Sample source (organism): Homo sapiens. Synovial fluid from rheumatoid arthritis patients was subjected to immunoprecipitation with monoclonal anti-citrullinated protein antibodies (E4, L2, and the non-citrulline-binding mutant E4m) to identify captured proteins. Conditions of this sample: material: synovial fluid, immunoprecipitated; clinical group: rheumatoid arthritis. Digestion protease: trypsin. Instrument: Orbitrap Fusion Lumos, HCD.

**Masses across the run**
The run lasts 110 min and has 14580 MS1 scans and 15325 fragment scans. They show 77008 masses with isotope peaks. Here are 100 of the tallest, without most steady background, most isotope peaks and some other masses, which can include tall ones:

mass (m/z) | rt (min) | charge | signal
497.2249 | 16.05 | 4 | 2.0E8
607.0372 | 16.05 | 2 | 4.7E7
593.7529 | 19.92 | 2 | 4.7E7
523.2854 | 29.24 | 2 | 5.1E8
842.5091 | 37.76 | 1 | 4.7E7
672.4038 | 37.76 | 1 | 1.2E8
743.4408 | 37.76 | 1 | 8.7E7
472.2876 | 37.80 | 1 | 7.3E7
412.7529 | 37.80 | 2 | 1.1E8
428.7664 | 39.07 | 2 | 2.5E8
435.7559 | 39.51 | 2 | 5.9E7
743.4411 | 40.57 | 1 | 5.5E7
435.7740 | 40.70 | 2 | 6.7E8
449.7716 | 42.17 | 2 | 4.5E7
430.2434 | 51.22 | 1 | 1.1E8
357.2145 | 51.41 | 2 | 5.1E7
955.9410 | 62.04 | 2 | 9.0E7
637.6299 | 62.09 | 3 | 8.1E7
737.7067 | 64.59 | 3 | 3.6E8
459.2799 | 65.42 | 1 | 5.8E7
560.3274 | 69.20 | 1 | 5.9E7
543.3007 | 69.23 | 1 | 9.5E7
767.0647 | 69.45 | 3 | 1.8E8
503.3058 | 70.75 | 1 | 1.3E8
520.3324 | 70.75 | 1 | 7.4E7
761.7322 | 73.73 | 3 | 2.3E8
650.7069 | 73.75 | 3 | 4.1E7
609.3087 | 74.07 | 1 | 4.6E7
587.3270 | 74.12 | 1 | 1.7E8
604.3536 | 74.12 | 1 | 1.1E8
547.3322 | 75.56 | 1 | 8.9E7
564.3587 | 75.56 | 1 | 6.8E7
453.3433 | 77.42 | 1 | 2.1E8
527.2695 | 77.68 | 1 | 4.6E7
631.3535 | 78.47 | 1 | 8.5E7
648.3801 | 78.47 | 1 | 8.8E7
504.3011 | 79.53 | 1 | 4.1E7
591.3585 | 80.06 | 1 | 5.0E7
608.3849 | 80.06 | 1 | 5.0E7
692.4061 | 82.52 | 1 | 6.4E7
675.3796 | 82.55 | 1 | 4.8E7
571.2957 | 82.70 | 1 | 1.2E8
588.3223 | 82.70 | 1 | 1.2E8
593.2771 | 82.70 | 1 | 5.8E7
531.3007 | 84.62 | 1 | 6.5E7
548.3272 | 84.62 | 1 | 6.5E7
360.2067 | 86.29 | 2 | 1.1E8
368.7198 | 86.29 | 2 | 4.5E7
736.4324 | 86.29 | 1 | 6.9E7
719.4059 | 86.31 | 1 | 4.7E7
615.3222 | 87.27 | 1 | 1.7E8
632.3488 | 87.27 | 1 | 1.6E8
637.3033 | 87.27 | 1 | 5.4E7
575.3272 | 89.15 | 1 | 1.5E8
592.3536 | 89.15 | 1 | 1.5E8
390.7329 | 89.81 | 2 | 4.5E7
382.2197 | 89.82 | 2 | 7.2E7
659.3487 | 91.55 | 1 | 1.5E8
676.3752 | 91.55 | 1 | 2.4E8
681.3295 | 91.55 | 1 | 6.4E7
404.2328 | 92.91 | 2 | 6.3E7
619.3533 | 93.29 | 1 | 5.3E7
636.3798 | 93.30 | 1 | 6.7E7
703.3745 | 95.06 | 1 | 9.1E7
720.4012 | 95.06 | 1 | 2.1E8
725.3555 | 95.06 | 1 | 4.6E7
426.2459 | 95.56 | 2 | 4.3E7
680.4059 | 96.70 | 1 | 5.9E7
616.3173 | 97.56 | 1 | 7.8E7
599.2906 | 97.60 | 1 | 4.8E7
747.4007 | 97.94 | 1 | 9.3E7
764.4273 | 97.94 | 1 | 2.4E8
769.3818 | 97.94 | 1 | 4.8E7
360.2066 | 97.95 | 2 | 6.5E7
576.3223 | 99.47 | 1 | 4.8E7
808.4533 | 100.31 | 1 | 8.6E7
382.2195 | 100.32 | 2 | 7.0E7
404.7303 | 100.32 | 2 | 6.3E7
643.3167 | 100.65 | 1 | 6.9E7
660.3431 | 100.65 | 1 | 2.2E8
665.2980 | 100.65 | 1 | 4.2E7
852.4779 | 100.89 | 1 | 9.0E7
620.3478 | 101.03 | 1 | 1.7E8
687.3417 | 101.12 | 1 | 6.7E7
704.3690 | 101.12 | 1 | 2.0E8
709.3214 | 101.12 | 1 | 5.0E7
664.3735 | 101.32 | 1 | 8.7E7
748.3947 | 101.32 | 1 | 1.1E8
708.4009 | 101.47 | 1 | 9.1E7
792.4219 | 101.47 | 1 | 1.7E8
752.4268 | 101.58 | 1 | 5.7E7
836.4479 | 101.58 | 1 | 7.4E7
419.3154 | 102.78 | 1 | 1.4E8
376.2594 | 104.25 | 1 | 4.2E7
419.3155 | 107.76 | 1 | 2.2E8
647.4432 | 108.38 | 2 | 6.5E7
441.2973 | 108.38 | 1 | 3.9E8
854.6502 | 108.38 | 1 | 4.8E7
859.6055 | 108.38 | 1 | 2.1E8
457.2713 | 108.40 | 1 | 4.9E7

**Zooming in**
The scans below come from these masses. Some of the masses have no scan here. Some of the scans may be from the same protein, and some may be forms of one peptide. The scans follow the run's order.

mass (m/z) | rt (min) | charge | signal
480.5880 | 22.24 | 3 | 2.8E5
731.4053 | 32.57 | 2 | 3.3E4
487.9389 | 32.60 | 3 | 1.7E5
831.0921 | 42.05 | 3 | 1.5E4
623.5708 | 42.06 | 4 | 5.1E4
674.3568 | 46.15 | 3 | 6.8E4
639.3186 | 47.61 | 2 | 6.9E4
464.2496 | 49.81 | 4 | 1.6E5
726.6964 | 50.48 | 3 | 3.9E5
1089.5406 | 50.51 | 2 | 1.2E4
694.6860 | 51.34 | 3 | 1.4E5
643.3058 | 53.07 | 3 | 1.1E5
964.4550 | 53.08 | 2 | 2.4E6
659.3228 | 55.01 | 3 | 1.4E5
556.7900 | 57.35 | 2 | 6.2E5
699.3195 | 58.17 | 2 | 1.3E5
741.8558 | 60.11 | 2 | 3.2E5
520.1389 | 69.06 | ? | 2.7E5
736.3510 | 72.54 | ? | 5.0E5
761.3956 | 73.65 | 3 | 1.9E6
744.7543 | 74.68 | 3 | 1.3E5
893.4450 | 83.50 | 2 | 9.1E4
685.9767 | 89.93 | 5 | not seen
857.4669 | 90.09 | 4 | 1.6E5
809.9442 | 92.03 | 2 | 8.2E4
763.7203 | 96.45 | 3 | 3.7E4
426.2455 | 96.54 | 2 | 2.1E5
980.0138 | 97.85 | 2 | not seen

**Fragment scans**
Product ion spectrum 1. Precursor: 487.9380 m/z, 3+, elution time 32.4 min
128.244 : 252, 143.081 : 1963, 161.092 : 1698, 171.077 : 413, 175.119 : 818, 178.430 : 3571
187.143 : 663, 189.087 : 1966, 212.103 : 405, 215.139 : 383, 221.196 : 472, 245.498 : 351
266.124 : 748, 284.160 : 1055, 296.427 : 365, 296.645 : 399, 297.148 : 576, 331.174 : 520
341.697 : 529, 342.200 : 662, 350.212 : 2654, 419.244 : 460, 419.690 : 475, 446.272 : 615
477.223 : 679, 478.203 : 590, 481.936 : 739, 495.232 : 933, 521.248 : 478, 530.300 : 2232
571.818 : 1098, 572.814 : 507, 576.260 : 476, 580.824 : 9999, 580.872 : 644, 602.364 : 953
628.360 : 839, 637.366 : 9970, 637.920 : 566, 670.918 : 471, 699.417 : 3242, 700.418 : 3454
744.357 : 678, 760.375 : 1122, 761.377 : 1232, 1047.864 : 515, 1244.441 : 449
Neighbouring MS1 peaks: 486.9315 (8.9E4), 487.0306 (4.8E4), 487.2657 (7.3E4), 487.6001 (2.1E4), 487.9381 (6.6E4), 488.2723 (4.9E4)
What each peak is:
y10++ 580.82
y11++ 637.37
y9++ 530.30
b2+ 189.09
a2+ 161.09
y10-H2O++ 571.82
b3-H2O+ 284.16
y11-H2O++ 628.36
y1+ 175.12
prec-H2O+++ 481.94
int TI-CO 187.14
y4+ 446.27
b2-H2O+ 171.08
int TI 215.14
Matches:
#1 STITSREIQTAVR (confidence 85%)
From: Histone H2B type 1-D (H2BC5, P58876) (or a close relative)

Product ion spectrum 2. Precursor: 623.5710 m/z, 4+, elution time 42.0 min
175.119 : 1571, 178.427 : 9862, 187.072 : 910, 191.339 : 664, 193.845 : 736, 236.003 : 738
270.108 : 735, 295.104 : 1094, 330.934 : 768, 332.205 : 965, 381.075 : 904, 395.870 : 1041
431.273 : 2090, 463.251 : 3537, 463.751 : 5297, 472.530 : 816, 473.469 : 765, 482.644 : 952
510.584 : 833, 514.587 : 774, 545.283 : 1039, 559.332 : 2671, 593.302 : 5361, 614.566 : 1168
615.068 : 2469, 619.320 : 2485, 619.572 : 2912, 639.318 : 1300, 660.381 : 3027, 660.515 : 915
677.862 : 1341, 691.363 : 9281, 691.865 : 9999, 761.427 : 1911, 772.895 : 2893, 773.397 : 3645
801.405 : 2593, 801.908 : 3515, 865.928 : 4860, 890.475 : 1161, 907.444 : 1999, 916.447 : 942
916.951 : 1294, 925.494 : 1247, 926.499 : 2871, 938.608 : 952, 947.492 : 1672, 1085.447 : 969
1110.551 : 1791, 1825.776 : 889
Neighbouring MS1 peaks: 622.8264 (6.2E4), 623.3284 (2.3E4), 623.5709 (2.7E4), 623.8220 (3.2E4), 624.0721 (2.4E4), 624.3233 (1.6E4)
What each peak is:
b12++ iso1 691.87
b12++ 691.36
b10++ 593.30
b15++ 865.93
b13++ iso1 773.40
b14++ iso1 801.91
y5+ 660.38
prec-NH3++++ iso1 619.57
b13++ 772.90
y4+ 559.33
b14++ 801.41
prec-NH3++++ 619.32
y3+ 431.27
b16-H2O++ 907.44
y6+ 761.43
y9+ 1110.55
y8+ 947.49
y1+ 175.12
b16++ iso1 916.95
y7+ 890.48
b10+++ 395.87
y2+ 332.21
b16++ 916.45
int GE 187.07
Matches:
#1 C(cam)PGRRPALNYPVYGETTQVR(cit)R (confidence 90%)
From: Proteoglycan 4 (PRG4, Q92954)

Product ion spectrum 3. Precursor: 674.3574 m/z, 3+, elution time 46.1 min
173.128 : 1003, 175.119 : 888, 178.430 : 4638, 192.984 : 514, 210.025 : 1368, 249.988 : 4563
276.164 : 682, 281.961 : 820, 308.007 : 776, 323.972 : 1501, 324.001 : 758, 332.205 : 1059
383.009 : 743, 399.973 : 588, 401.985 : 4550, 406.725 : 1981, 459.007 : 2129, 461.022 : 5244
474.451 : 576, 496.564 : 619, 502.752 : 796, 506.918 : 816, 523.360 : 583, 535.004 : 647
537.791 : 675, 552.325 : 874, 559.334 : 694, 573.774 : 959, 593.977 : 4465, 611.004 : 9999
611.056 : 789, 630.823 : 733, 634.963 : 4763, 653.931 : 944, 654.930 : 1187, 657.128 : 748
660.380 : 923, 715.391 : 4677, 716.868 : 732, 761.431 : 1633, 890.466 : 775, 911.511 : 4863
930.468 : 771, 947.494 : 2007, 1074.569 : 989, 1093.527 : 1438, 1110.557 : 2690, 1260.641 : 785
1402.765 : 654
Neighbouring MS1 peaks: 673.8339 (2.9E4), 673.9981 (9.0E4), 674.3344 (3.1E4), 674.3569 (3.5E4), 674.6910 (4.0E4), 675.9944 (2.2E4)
Against scan 2, this peptide measures about 470.20 Da lighter. Shared peaks include scan 2's y1+, y2+, y4+, y5+, y6+, y7+, y8+ and y9+. Shifted by that mass, divided by the ion's charge: scan 2's b13++ to 537.79 (b9++ here), b15++ to 630.82 (b11++ here).
What each peak is:
b8+ 911.51
b6+ 715.39
y9+ 1110.56
y8+ 947.49
b7++ 406.73
y6+ 761.43
y9-NH3+ 1093.53
y2+ 332.21
b9+ 1074.57
y5+ 660.38
y1+ 175.12
b5+ 552.33
b11+ 1260.64
y7+ 890.47
y8-NH3+ 930.47
b11++ 630.82
y4+ 559.33
b9++ 537.79
Matches:
#1 RPALNYPVYGETTQVR(cit)R (confidence 80%)
#2 RPALNYPVYGETTQVRR(cit) (confidence 10%)
From: Proteoglycan 4 (PRG4, Q92954)

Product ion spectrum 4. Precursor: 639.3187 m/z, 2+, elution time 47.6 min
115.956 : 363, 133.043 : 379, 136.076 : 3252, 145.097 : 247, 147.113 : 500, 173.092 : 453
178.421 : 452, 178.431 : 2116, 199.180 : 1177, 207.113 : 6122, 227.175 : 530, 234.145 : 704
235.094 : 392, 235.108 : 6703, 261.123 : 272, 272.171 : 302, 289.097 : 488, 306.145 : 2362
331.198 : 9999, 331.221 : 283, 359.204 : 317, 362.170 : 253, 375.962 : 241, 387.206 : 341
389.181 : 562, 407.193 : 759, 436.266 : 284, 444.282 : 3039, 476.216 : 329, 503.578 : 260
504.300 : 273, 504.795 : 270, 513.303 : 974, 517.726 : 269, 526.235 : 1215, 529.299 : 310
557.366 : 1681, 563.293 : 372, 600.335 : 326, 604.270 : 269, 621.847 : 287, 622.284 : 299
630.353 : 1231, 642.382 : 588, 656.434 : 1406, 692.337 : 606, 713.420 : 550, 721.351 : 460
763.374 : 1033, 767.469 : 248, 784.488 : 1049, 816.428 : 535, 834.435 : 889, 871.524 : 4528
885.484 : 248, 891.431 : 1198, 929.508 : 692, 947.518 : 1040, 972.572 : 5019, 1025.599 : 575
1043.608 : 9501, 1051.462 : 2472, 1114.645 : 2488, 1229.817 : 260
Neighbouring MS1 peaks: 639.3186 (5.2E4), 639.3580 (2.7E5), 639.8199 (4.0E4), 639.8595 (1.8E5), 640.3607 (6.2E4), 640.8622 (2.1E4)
What each peak is:
y9+ 1051.46
y9++ 526.24
y8+ 891.43
a2+ 199.18
y7+ 763.37
y6+ 692.34
b2+ 227.18
imm C(cam) 133.04
y5+ 563.29
b3+ 387.21
y3+ 359.20
y2+ 272.17
y9-NH3++ 517.73
Matches:
#1 LIC(cam)QAT(fo)GFSPR (confidence 40%)
From: Immunoglobulin heavy constant mu (IGHM, P01871) (or a close relative), if the peptide is right

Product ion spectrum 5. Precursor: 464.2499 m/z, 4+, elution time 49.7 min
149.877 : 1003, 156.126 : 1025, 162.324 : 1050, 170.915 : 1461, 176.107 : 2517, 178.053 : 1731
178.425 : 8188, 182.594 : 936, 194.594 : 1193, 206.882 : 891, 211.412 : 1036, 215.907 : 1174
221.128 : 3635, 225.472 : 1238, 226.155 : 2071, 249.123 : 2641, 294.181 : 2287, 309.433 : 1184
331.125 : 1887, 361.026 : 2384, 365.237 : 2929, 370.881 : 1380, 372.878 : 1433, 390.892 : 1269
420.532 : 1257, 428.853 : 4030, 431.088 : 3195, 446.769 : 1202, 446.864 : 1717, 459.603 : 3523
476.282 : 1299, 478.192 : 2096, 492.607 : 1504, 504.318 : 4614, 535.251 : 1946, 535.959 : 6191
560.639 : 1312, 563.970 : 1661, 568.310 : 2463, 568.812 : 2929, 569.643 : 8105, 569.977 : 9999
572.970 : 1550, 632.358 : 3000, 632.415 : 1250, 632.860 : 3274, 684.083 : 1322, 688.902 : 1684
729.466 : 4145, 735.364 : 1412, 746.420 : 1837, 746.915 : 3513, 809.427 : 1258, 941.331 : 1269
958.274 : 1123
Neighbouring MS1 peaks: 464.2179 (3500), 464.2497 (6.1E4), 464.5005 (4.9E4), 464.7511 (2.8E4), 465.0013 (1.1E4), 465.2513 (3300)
What each peak is:
y15+++ iso1 569.98
y15+++ 569.64
y14+++ 535.96
y4+ 504.32
y6+ 729.47
a2+ 221.13
y12+++ 459.60
y11++ iso1 632.86
y11++ 632.36
y6++ 365.24
y10++ iso1 568.81
b2+ 249.12
y10++ 568.31
y2+ 294.18
b4+ 478.19
int TND 331.13
y13++ 746.42
y12++ 688.90
y5+ 632.42
y7++ 446.77
Matches:
#1 FTNDIKDAGYPKPIFK (confidence 99%)
From: Proteoglycan 4 (PRG4, Q92954)

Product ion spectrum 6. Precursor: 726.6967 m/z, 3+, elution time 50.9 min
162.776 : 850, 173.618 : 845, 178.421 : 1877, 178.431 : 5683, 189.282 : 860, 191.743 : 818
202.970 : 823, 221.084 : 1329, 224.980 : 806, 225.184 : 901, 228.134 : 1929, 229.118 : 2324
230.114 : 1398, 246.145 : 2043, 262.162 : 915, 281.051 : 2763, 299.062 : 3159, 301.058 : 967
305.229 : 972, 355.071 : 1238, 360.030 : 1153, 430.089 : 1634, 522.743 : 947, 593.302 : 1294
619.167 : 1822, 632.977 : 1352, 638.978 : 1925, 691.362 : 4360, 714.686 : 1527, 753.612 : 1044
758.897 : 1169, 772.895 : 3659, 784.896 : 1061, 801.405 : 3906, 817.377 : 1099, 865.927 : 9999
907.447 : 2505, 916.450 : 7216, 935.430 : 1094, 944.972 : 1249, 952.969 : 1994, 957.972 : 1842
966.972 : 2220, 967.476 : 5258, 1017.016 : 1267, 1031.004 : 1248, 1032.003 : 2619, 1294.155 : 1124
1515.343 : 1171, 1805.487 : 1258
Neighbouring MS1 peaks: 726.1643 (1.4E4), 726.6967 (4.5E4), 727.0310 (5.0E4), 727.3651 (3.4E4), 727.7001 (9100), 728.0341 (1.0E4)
Relative to scan 2, this peptide measures about 313.19 Da lighter. Recurring here: scan 2's b10++, b12++, b13++, b14++, b15++ and b16++. Shifted by that mass: that scan's y4+ to 246.15 (y2+ here).
What each peak is:
b15++ 865.93
b16++ 916.45
b12++ 691.36
b14++ 801.41
b13++ 772.90
b16-H2O++ 907.45
y2-NH3+ 229.12
b17++ 966.97
y2+ 246.15
y2-H2O+ 228.13
b17-H2O++ 957.97
int TQ 230.11
b10++ 593.30
b18++ 1031.00
Matches:
#1 C(cam)PGRRPALNYPVYGETTQV (confidence 90%)
From: Proteoglycan 4 (PRG4, Q92954)

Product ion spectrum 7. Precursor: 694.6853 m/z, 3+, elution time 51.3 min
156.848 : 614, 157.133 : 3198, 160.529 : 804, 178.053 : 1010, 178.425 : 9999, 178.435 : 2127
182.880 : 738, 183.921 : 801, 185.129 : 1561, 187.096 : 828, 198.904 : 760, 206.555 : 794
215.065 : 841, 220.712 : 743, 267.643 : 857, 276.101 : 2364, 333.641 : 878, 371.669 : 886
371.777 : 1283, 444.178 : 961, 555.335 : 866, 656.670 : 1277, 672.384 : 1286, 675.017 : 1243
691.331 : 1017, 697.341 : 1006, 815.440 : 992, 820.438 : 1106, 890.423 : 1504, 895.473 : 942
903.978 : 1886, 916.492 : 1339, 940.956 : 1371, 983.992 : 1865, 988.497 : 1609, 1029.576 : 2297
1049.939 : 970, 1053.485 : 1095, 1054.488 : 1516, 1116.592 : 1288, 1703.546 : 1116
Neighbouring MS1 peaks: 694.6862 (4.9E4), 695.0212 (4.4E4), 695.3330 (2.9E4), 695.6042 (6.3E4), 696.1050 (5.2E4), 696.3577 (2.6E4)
What each peak is:
a2+ 157.13
y2+ 276.10
b10+ 1029.58
b16++ 903.98
b17++ 983.99
b2+ 185.13
y15-NH3++ 890.42
y16-NH3++ 940.96
b9+ 916.49
b11+ 1116.59
b13++ 672.38
y8+ 1053.49
b8+ 815.44
b16-NH3++ 895.47
Matches:
#1 AITTRSGQTLSKVWYNC(cam)P (confidence 90%)
From: Proteoglycan 4 (PRG4, Q92954)

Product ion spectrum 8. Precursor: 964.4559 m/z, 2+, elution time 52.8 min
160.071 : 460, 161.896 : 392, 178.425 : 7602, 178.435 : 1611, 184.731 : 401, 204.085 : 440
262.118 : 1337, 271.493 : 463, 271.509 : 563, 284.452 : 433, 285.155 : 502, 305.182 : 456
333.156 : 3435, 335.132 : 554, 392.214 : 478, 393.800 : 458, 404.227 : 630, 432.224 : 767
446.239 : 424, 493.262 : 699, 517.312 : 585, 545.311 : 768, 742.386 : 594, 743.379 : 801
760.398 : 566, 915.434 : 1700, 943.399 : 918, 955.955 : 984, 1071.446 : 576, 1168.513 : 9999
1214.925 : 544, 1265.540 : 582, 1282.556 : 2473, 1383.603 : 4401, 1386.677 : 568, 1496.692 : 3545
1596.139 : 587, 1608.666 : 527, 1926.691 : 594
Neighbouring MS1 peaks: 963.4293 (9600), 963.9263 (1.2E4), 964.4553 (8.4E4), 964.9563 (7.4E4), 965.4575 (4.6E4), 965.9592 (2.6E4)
What each peak is:
y11+ 1168.51
y13+ 1383.60
y14+ 1496.69
b3+ 333.16
y12+ 1282.56
b2+ 262.12
y9+ 943.40
b7-NH3+ 743.38
b5+ 545.31
b4+ 432.22
y5+ 493.26
a4+ 404.23
b7-H2O+ 742.39
a5+ 517.31
y12-NH3+ 1265.54
b7+ 760.40
int NAV 285.16
y4+ 392.21
y3+ 305.18
Matches:
#1 FNAVLTNPQGDYDTSTGK (confidence 99%)
From: Complement C1q subcomponent subunit C (C1QC, P02747)

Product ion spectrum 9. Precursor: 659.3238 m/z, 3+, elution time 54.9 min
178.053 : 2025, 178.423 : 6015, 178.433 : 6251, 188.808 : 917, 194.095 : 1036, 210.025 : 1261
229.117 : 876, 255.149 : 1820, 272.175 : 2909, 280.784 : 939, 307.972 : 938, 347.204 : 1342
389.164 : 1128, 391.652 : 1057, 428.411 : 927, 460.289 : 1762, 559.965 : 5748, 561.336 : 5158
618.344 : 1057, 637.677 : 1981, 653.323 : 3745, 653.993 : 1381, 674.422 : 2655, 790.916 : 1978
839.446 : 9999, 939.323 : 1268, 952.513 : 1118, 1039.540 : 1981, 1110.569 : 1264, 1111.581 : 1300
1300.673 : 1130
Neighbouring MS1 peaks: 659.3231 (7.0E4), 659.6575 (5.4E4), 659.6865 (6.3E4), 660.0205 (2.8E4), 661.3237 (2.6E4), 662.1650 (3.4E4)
What each peak is:
y5+ 561.34
prec-H2O+++ 653.32
y6+ 674.42
y9+ 1039.54
y4+ 460.29
y3+ 347.20
y10+ iso1 1111.58
y10+ 1110.57
y8+ 952.51
Matches:
#1 QSNNKYMASS(fo)YLTLTAR (confidence 35%)

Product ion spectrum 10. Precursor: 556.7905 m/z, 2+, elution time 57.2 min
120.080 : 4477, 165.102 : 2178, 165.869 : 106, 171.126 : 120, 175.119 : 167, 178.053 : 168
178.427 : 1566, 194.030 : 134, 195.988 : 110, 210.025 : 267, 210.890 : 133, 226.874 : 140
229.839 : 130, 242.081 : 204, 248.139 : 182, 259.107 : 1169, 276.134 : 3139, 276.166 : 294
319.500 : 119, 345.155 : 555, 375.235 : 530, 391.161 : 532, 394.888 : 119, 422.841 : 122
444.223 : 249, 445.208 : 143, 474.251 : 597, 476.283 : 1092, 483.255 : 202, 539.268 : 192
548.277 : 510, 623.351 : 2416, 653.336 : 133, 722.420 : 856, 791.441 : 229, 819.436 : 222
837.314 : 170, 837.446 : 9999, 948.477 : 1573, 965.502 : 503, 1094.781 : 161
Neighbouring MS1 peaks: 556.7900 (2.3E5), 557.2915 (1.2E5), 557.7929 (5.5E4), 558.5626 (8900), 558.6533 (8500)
What each peak is:
y7+ 837.45
imm F 120.08
b2+ 276.13
y5+ 623.35
y8-NH3+ 948.48
b2-NH3+ 259.11
y4+ 476.28
y6+ 722.42
y8-H2O++ 474.25
b3+ 391.16
y3+ 375.24
prec-NH3++ 548.28
y8+ 965.50
y2+ 276.17
y7-H2O+ 819.44
y8++ 483.26
a2+ 248.14
y1+ 175.12
Matches:
#1 FQS(fo)VFTVTR (confidence 90%)
From: Complement C1q subcomponent subunit C (C1QC, P02747)

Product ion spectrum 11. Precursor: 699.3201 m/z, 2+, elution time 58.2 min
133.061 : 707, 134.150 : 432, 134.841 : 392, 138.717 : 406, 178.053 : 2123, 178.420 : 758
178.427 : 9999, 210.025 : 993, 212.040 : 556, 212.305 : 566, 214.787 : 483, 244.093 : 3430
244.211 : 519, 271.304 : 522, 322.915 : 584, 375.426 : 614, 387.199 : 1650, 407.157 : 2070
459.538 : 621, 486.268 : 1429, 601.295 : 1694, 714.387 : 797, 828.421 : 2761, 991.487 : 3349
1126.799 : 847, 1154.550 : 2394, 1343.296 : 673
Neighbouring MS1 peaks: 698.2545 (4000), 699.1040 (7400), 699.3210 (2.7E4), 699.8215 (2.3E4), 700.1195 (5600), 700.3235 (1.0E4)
What each peak is:
b2+ 244.09
y8+ 991.49
y7+ 828.42
y9+ 1154.55
b3+ 407.16
y5+ 601.30
y3+ 387.20
y4+ 486.27
Matches:
#1 DQYYNIDVPS(fo)R (confidence 85%)
From: Proteoglycan 4 (PRG4, Q92954)

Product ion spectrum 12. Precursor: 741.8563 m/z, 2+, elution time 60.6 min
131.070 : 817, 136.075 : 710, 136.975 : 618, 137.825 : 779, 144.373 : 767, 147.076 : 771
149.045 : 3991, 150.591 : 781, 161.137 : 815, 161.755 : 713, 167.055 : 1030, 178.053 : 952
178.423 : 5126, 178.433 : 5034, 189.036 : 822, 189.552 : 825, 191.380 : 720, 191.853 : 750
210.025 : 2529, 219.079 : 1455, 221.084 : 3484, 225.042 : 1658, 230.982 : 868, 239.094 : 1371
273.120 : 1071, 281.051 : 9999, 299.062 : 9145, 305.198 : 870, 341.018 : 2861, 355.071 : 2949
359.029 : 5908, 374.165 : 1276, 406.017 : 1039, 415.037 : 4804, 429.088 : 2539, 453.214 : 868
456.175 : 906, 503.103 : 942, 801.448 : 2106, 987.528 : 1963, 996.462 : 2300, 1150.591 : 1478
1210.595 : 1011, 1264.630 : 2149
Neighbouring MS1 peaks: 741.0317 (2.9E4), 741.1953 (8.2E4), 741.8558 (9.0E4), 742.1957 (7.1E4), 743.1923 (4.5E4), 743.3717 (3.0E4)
What each peak is:
y8+ 996.46
b11+ 1264.63
b8+ 801.45
b9+ 987.53
b10+ 1150.59
y2+ 219.08
b4+ 374.17
b3+ 273.12
y10+ 1210.60
imm Y 136.08
Matches:
#1 SGQTLSKVWYNCP (confidence 99%)
From: Proteoglycan 4 (PRG4, Q92954)

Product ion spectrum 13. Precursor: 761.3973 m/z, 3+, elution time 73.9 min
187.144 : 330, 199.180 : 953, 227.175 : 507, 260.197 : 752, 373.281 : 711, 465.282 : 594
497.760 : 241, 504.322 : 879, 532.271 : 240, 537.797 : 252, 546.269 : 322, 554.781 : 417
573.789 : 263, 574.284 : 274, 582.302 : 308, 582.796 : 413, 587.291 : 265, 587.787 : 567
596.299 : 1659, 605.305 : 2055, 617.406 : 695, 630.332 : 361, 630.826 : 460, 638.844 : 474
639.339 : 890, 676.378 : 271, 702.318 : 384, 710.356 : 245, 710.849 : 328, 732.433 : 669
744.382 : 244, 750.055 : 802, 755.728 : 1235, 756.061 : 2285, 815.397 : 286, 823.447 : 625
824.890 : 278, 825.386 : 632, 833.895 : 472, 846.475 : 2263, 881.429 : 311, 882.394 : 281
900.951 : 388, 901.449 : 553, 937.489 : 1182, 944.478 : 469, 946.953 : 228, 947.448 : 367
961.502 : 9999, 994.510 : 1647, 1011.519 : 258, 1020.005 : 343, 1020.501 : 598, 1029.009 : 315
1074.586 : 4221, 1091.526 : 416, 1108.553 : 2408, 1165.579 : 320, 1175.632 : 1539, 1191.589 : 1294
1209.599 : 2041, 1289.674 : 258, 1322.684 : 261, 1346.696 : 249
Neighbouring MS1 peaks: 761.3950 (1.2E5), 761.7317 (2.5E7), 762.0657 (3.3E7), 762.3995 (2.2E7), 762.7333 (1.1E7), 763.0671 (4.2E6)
What each peak is: none
Matches: unassigned

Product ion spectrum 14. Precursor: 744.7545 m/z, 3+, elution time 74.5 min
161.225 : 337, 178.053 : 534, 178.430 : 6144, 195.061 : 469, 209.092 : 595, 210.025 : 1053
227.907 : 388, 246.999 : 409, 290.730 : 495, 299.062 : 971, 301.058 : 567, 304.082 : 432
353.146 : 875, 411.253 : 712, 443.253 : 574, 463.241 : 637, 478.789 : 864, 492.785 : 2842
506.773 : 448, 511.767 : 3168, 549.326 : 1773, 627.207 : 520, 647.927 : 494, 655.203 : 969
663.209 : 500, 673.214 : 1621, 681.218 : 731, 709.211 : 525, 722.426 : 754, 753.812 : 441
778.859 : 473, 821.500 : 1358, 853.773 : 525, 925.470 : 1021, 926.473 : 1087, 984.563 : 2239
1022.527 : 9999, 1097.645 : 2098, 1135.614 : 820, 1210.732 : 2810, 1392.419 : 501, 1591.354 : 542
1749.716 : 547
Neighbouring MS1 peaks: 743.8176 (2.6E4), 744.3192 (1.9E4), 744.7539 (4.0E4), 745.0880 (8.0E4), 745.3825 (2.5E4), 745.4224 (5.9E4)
What each peak is:
y9+ 1022.53
y9++ 511.77
b9++ 492.79
b11+ 1210.73
b9+ 984.56
b10+ 1097.65
b10++ 549.33
b8+ 821.50
y8+ iso1 926.47
y8+ 925.47
y10+ 1135.61
b7+ 722.43
b8++ 411.25
y8++ 463.24
Matches:
#1 GLVRAPQVYILPPPAEQLS(fo)R (confidence 35%)

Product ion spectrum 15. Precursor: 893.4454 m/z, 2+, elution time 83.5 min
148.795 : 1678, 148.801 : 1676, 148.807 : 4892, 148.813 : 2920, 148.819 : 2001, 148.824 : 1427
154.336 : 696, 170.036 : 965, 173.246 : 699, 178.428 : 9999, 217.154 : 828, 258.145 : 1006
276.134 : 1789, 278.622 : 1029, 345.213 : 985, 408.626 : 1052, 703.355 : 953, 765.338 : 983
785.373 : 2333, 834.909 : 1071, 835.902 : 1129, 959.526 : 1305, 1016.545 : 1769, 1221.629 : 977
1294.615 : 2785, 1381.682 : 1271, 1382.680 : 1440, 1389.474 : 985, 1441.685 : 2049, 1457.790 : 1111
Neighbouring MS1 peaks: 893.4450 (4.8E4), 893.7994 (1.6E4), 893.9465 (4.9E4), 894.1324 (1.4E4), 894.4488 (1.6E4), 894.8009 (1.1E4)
What each peak is:
b12+ 1294.62
b14++ 785.37
b13+ 1441.69
y12+ iso1 1382.68
y12+ 1381.68
b15++ 834.91
b3+ 258.15
y3+ 345.21
y2+ 217.15
Matches:
#1 SLGFC(cam)DTTNKGLFQVV (confidence 90%)
From: Complement C1q subcomponent subunit A (C1QA, P02745)

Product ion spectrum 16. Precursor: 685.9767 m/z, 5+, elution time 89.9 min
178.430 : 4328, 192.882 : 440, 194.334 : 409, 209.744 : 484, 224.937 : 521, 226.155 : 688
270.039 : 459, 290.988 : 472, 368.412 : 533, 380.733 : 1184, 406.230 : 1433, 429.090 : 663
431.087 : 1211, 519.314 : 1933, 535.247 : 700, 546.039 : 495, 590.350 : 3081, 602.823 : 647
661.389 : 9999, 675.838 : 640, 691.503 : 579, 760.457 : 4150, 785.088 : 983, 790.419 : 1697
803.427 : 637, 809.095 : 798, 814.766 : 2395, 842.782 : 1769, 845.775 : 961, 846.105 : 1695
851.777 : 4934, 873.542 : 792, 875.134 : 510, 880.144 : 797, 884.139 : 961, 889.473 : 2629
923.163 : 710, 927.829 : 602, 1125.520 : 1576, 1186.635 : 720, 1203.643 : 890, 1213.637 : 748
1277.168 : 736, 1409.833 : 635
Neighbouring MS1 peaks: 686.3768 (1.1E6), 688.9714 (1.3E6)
What each peak is:
y7+ 661.39
b24+++ 851.78
y8+ 760.46
y6+ 590.35
b25+++ 889.47
y5+ 519.31
b10+ 1125.52
y4+ 406.23
y8++ 380.73
b23+++ 809.10
y9+ 873.54
b24++ 1277.17
int PK 226.16
b12++ 675.84
Matches:
#1 FTNDIKDAGYPKPIFKGFGGLTGQIVAALSTAK (confidence 90%)
From: Proteoglycan 4 (PRG4, Q92954)

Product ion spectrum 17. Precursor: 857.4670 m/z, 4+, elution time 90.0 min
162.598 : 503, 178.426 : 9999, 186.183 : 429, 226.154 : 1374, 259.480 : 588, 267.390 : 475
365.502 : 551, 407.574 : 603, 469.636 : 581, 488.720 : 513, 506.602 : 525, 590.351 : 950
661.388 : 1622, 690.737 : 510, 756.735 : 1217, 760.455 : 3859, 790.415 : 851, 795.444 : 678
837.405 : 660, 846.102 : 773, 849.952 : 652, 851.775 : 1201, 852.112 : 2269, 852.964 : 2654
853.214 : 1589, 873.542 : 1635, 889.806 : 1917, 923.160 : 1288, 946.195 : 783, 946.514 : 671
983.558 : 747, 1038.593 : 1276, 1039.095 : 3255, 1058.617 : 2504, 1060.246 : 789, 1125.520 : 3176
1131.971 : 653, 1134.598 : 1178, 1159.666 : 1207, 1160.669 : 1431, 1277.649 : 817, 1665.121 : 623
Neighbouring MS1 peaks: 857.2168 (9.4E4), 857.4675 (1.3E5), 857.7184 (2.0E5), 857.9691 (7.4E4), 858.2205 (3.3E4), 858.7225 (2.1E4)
What each peak is:
y8+ 760.46
y21++ iso1 1039.10
b10+ 1125.52
prec-NH3++++ 852.96
y11+ 1058.62
b24+++ iso1 852.11
y9+ 873.54
y7+ 661.39
prec-NH3++++ iso1 853.21
y12+ iso1 1160.67
y21++ 1038.59
y12+ 1159.67
b24+++ 851.78
y6+ 590.35
y29+++ 983.56
Matches:
#1 FTNDIKDAGYPKPIFKGFGGLTGQIVAALSTAK via the M+1 peak (confidence 90%)
From: Proteoglycan 4 (PRG4, Q92954)

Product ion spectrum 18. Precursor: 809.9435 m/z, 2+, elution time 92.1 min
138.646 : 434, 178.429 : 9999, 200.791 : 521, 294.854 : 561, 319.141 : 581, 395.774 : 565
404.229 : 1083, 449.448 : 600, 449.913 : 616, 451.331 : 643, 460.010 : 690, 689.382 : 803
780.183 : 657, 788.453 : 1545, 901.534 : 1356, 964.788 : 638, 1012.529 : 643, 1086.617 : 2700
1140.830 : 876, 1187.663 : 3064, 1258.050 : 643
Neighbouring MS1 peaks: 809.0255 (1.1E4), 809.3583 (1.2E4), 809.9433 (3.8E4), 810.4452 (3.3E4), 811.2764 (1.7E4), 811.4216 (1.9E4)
What each peak is:
y12+ 1187.66
y11+ 1086.62
y8+ 788.45
y9+ 901.53
y7+ 689.38
b4+ 319.14
Matches:
#1 GFGGLTGQIVAALS(fo)TAK (confidence 25%)
#2 GFGGLTGQIVAALST(fo)AK (confidence 15%)
From: Proteoglycan 4 (PRG4, Q92954), if the peptide is right

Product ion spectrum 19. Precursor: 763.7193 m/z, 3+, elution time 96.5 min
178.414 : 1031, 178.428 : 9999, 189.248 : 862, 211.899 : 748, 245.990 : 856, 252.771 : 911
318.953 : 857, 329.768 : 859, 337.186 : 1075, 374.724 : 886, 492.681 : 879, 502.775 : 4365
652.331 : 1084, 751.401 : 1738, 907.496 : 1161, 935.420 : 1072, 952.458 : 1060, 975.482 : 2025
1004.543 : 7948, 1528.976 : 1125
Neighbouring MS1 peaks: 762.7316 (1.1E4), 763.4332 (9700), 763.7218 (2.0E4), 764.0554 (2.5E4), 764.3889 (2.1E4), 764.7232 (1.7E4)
What each peak is:
y9+ 1004.54
y9++ 502.78
b9+ 975.48
y6+ 751.40
y8+ 907.50
y5+ 652.33
y2+ 337.19
Matches:
#1 ATLVC(cam)TITDFYPGVVTVDW(kyn)K (confidence 40%)

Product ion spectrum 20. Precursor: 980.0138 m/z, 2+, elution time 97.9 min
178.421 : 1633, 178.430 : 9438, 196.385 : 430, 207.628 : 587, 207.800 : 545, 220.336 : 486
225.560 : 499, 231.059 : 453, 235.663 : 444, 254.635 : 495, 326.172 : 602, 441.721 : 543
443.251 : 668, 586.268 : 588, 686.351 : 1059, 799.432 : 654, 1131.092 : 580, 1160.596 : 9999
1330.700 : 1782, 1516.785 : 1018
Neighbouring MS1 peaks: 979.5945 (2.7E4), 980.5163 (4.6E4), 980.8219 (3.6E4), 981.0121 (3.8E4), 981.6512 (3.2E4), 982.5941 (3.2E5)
What each peak is:
y10+ 1160.60
y12+ 1330.70
b6+ 686.35
y13+ 1516.79
b4+ 443.25
b7+ 799.43
b3-H2O+ 326.17
Matches:
#1 ITEVWGIPS(fo)PIDTVFTR (confidence 35%)
From: Proteoglycan 4 (PRG4, Q92954), if the peptide is right

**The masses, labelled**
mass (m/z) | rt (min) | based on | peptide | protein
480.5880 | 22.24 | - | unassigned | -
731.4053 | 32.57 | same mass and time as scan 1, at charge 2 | STITSREIQTAVR | H2BC5 (or a close relative)
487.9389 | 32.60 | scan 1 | STITSREIQTAVR | H2BC5 (or a close relative)
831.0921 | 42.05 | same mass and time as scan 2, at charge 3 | C(cam)PGRRPALNYPVYGETTQVR(cit)R | PRG4
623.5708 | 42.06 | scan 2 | C(cam)PGRRPALNYPVYGETTQVR(cit)R | PRG4
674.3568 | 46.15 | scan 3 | RPALNYPVYGETTQVR(cit)R (site uncertain) | PRG4
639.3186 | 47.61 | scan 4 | LIC(cam)QAT(fo)GFSPR (only a guess) | IGHM (or a close relative), if the peptide is right
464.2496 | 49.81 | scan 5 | FTNDIKDAGYPKPIFK | PRG4
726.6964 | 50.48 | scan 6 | C(cam)PGRRPALNYPVYGETTQV | PRG4
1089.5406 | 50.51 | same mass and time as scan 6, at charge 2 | C(cam)PGRRPALNYPVYGETTQV | PRG4
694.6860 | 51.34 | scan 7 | AITTRSGQTLSKVWYNC(cam)P | PRG4
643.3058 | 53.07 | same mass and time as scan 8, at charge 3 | FNAVLTNPQGDYDTSTGK | C1QC
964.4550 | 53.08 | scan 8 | FNAVLTNPQGDYDTSTGK | C1QC
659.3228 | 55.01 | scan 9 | QSNNKYMASS(fo)YLTLTAR (only a guess) | -
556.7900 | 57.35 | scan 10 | FQS(fo)VFTVTR | C1QC
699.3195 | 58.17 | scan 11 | DQYYNIDVPS(fo)R | PRG4
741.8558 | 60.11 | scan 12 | SGQTLSKVWYNCP | PRG4
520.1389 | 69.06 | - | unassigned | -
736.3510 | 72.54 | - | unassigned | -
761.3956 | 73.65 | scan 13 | unassigned | -
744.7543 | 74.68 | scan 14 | GLVRAPQVYILPPPAEQLS(fo)R (only a guess) | -
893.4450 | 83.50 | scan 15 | SLGFC(cam)DTTNKGLFQVV | C1QA
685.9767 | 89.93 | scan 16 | FTNDIKDAGYPKPIFKGFGGLTGQIVAALSTAK | PRG4
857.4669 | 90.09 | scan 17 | FTNDIKDAGYPKPIFKGFGGLTGQIVAALSTAK via the M+1 peak | PRG4
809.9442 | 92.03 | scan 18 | GFGGLTGQIVAALS(fo)TAK (only a guess) | PRG4, if the peptide is right
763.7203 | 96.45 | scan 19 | ATLVC(cam)TITDFYPGVVTVDW(kyn)K (only a guess) | -
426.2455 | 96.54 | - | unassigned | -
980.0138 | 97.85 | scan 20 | ITEVWGIPS(fo)PIDTVFTR (only a guess) | PRG4, if the peptide is right

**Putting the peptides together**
- Scans 2, 3, 5, 6, 7, 11, 12, 16 and 17: 8 peptides of Proteoglycan 4 (PRG4, Q92954). These scans cover residues 1219-1251, 1281-1301, 1373-1383 and 1387-1404 of its 1404 residues. Scans 18 and 20 may belong here too.
- Scans 8 and 10: 2 peptides of Complement C1q subcomponent subunit C (C1QC, P02747). These scans cover residues 118-126 and 140-157 of its 245 residues.